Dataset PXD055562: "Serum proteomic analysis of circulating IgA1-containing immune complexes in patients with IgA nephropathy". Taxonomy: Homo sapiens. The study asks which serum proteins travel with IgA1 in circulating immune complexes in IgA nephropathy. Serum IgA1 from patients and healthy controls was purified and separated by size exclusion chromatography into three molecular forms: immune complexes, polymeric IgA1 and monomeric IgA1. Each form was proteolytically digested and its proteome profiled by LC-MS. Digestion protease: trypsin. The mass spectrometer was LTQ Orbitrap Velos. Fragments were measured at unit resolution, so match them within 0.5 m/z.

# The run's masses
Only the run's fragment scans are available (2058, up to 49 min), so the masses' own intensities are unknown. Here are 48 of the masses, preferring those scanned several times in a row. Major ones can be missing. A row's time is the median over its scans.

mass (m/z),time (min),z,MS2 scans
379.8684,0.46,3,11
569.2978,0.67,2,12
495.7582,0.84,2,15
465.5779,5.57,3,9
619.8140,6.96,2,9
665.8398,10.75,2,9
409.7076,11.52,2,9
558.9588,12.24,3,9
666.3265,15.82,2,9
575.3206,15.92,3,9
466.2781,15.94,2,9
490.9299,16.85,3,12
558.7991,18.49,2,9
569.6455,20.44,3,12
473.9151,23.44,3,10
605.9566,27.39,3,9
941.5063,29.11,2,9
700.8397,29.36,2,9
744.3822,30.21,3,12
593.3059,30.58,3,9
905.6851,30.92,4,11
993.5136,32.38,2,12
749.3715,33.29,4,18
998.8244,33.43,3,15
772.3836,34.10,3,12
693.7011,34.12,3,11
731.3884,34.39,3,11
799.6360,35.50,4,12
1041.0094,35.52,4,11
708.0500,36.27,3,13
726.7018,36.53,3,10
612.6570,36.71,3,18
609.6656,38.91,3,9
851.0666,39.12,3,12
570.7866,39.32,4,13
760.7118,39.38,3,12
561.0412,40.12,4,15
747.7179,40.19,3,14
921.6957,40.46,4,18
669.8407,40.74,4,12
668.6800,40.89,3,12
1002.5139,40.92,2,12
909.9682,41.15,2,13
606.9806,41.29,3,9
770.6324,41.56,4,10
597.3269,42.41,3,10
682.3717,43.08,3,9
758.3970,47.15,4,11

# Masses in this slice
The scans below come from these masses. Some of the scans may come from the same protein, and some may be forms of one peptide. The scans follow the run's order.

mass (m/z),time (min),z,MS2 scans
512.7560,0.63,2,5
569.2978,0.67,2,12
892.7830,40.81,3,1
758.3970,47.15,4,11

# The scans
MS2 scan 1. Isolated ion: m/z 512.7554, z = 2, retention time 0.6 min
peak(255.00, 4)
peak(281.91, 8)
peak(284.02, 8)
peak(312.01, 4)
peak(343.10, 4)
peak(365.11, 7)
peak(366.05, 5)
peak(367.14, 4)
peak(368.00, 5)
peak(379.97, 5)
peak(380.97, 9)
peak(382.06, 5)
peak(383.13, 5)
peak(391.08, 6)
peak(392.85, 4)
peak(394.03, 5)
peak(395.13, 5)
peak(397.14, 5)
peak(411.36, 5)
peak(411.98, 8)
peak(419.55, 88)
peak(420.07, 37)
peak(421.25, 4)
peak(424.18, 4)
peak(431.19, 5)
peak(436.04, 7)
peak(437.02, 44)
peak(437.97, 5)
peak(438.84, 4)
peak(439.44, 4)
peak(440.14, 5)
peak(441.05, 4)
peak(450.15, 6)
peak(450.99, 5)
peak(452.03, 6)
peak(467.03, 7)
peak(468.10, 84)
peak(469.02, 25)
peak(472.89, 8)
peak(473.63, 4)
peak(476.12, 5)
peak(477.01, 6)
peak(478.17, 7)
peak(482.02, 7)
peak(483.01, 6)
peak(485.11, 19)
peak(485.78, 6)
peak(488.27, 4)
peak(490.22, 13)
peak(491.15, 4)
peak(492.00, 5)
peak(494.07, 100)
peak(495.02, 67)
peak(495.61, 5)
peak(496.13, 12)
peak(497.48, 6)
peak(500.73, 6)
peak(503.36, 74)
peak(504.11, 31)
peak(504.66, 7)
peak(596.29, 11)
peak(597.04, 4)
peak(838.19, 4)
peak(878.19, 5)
Fragment assignments: 380.97 y3, 468.10 y4, 596.29 y5, 419.55 y7^2+, 878.19 b8, 450.15 y4-18, 284.02 b3-17, 411.98 b4-17, 503.36 prec-18^2+, 469.02 y4 isotope
Leading candidate: ADNKQSSFK 95%
Source protein: Inter-alpha-trypsin inhibitor heavy chain H1 (ITIH1, P19827)

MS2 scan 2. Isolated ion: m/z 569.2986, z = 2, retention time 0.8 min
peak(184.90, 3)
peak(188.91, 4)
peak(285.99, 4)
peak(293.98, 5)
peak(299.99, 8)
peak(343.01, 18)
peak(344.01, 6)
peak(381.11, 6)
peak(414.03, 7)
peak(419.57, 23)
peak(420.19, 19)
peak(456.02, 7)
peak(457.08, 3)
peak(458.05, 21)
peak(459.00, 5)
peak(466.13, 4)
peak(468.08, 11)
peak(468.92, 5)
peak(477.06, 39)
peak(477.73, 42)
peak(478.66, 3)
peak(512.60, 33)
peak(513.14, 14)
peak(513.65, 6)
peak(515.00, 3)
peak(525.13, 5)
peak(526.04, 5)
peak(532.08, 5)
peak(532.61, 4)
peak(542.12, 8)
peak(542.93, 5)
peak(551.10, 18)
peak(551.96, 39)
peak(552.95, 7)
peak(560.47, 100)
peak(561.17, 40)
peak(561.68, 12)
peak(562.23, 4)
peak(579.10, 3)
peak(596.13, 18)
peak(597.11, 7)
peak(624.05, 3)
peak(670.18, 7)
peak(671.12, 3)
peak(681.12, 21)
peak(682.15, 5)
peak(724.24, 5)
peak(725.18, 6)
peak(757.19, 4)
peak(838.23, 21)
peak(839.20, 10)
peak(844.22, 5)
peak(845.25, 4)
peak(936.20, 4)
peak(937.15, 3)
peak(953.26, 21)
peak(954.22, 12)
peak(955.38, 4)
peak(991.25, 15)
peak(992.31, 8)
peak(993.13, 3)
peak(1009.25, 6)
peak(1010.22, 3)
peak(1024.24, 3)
Relative to scan 1, the neutral mass is about 113.09 Da heavier. Recurring here: that scan's y3, y4, y5 and y7^2+. Moved by the same mass: that scan's b8 to 991.25 (b9 here).
Fragment assignments: 293.98 y2, 381.11 y3, 468.08 y4, 596.13 y5, 724.24 y6, 838.23 y7, 419.57 y7^2+, 953.26 y8, 477.73 y8^2+, 512.60 y9^2+, 184.90 b2, 299.99 b3, 414.03 b4, 542.12 b5, 670.18 b6, 757.19 b7, 844.22 b8, 991.25 b9, 579.10 y5-17, 936.20 y8-17, 525.13 b5-17, 560.47 prec-18^2+, 561.17 prec-17^2+, 597.11 y5 isotope, 671.12 b6 isotope, 839.20 y7 isotope, 937.15 y8-17 isotope, 954.22 y8 isotope, 992.31 b9 isotope
Leading candidate: IADNKQSSFK 99%
Source protein: Inter-alpha-trypsin inhibitor heavy chain H1 (ITIH1, P19827)

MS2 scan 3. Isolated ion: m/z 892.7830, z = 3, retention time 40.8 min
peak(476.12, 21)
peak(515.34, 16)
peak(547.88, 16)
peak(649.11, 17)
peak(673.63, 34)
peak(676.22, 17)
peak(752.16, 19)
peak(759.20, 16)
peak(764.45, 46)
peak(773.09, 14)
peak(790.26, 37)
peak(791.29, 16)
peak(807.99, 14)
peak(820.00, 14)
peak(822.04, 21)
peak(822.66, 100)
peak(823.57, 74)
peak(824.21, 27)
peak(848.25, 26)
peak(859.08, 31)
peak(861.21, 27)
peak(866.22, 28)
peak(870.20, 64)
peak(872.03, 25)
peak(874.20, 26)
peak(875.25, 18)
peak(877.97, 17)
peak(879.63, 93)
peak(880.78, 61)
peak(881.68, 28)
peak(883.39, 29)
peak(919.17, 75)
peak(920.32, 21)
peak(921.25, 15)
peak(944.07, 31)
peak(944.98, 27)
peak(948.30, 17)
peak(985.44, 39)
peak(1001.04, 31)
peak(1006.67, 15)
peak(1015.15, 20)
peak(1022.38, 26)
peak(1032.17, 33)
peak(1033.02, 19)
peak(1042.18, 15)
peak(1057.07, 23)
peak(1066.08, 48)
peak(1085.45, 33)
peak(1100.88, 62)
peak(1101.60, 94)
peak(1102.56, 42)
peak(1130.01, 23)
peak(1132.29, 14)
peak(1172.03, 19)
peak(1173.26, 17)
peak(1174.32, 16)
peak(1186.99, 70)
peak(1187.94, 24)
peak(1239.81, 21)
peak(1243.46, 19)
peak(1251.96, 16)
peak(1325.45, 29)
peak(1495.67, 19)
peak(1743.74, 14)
Fragment assignments: 476.12 y4, 676.22 y6, 790.26 y7, 919.17 y8, 1032.17 y9, 822.04 y15^2+, 1743.74 y16, 820.00 y22^3+, 673.63 b12^2+, 822.66 b15^2+, 879.63 b16^2+, 944.07 b17^2+, 1001.04 b18^2+, 1100.88 b20^2+, 1130.01 b21^2+, 1186.99 b22^2+, 1251.96 b23^2+, 764.45 b14-18^2+ or y14-18^2+, 791.29 y7 isotope, 920.32 y8 isotope, 1033.02 y9 isotope
Leading candidate: MSLDHHIVTPLTSLVIENEAGDER 99%
Source protein: Inter-alpha-trypsin inhibitor heavy chain H2 (ITIH2, P19823)

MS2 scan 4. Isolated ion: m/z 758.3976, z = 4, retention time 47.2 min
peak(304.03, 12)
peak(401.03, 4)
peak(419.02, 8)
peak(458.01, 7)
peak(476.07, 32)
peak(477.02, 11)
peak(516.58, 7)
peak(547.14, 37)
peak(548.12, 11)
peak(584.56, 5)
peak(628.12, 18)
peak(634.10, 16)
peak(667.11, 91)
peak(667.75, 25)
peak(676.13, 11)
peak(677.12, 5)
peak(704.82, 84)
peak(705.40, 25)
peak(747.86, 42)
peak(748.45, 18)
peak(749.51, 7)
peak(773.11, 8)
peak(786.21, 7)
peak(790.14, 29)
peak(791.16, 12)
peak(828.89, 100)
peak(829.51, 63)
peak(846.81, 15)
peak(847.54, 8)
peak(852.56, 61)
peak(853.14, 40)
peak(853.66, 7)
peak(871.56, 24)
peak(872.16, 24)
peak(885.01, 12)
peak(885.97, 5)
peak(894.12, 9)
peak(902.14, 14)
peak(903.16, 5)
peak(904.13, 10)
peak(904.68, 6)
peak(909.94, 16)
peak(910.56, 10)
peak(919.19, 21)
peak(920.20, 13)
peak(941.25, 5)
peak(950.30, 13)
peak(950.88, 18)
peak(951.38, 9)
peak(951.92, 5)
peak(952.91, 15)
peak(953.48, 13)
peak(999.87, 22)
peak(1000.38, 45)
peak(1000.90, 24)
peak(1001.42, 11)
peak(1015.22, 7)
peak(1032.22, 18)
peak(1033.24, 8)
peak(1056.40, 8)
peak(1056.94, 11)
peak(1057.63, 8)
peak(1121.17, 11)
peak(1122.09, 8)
Relative to scan 3, this peptide measures about 354.23 Da heavier. Shared peaks include scan 3's y4, y6, y7, y8 and y9. Moved by the same mass, divided by the ion's charge: scan 3's b16^2+ to 1056.94 (b19^2+ here), b17^2+ to 1121.17 (b20^2+ here).
Fragment assignments: 304.03 y2, 419.02 y3, 476.07 y4, 547.14 y5, 676.13 y6, 790.14 y7, 919.19 y8, 1032.22 y9, 516.58 y9^2+, 872.16 y16^2+, 894.12 b16^2+, 950.88 b17^2+, 1000.38 b18^2+, 667.11 b18^3+, 1056.94 b19^2+, 704.82 b19^3+, 1121.17 b20^2+, 747.86 b20^3+, 828.89 b22^3+, 852.56 b23^3+, 909.94 b25^3+, 458.01 y4-18, 1015.22 y9-17, 885.01 b16-18^2+, 477.02 y4 isotope, 548.12 y5 isotope, 677.12 y6 isotope, 791.16 y7 isotope, 920.20 y8 isotope, 1033.24 y9 isotope
Leading candidate: ILQMSLDHHIVTPLTSLVIENEAGDER 99%
Source protein: Inter-alpha-trypsin inhibitor heavy chain H2 (ITIH2, P19823)

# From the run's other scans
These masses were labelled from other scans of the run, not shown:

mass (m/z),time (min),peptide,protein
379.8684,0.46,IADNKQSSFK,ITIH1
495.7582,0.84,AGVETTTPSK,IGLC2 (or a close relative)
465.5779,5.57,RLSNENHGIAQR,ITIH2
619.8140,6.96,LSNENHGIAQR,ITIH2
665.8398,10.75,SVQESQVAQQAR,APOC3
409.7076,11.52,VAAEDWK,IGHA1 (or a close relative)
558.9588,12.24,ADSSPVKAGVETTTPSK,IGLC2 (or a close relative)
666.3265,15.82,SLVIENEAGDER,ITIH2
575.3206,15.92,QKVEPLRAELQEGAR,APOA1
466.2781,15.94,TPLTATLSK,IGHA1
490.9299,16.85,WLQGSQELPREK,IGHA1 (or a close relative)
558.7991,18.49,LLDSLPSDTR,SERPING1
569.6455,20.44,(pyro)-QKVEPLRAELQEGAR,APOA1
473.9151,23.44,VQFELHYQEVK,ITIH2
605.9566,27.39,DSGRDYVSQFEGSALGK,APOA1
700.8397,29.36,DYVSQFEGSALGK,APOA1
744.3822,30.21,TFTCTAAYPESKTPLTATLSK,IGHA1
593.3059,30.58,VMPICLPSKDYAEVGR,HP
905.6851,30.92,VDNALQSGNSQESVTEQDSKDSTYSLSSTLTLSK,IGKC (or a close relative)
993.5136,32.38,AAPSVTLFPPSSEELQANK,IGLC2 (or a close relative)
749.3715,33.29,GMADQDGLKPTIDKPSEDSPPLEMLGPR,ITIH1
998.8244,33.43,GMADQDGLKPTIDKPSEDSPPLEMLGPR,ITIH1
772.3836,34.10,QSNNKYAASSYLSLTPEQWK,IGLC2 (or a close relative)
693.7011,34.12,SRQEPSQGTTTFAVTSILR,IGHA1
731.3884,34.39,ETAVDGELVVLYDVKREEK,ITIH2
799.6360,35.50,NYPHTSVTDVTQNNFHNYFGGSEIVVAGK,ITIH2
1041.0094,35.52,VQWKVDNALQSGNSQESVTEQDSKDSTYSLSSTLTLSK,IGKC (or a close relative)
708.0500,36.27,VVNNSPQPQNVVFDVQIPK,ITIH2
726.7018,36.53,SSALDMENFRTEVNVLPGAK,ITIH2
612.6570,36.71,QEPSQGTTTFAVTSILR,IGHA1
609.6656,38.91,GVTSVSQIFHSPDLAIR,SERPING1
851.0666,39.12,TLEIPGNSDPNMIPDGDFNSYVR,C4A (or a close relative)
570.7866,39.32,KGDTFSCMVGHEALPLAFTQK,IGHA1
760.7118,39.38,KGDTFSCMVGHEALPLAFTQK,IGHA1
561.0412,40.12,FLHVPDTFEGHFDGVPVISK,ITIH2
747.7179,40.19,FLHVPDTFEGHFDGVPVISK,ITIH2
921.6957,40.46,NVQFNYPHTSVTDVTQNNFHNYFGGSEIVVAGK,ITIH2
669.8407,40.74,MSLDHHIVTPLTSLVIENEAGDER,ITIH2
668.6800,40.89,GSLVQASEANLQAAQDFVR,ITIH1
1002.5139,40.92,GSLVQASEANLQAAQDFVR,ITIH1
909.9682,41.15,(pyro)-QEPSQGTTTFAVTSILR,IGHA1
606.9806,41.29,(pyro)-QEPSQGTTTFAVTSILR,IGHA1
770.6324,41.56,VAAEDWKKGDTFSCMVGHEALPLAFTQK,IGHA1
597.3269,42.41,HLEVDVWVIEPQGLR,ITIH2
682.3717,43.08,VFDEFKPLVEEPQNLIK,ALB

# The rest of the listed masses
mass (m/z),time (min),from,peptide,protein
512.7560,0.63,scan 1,ADNKQSSFK,ITIH1
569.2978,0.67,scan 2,IADNKQSSFK,ITIH1
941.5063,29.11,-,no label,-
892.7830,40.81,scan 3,MSLDHHIVTPLTSLVIENEAGDER,ITIH2
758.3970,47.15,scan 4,ILQMSLDHHIVTPLTSLVIENEAGDER,ITIH2

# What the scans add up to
- Scans 1 and 2: 2 peptides of Inter-alpha-trypsin inhibitor heavy chain H1 (ITIH1, P19827). These scans cover residues 515-524 of its 911 residues.
- Scans 3 and 4: 2 peptides of Inter-alpha-trypsin inhibitor heavy chain H2 (ITIH2, P19823). These scans cover residues 612-638 of its 946 residues.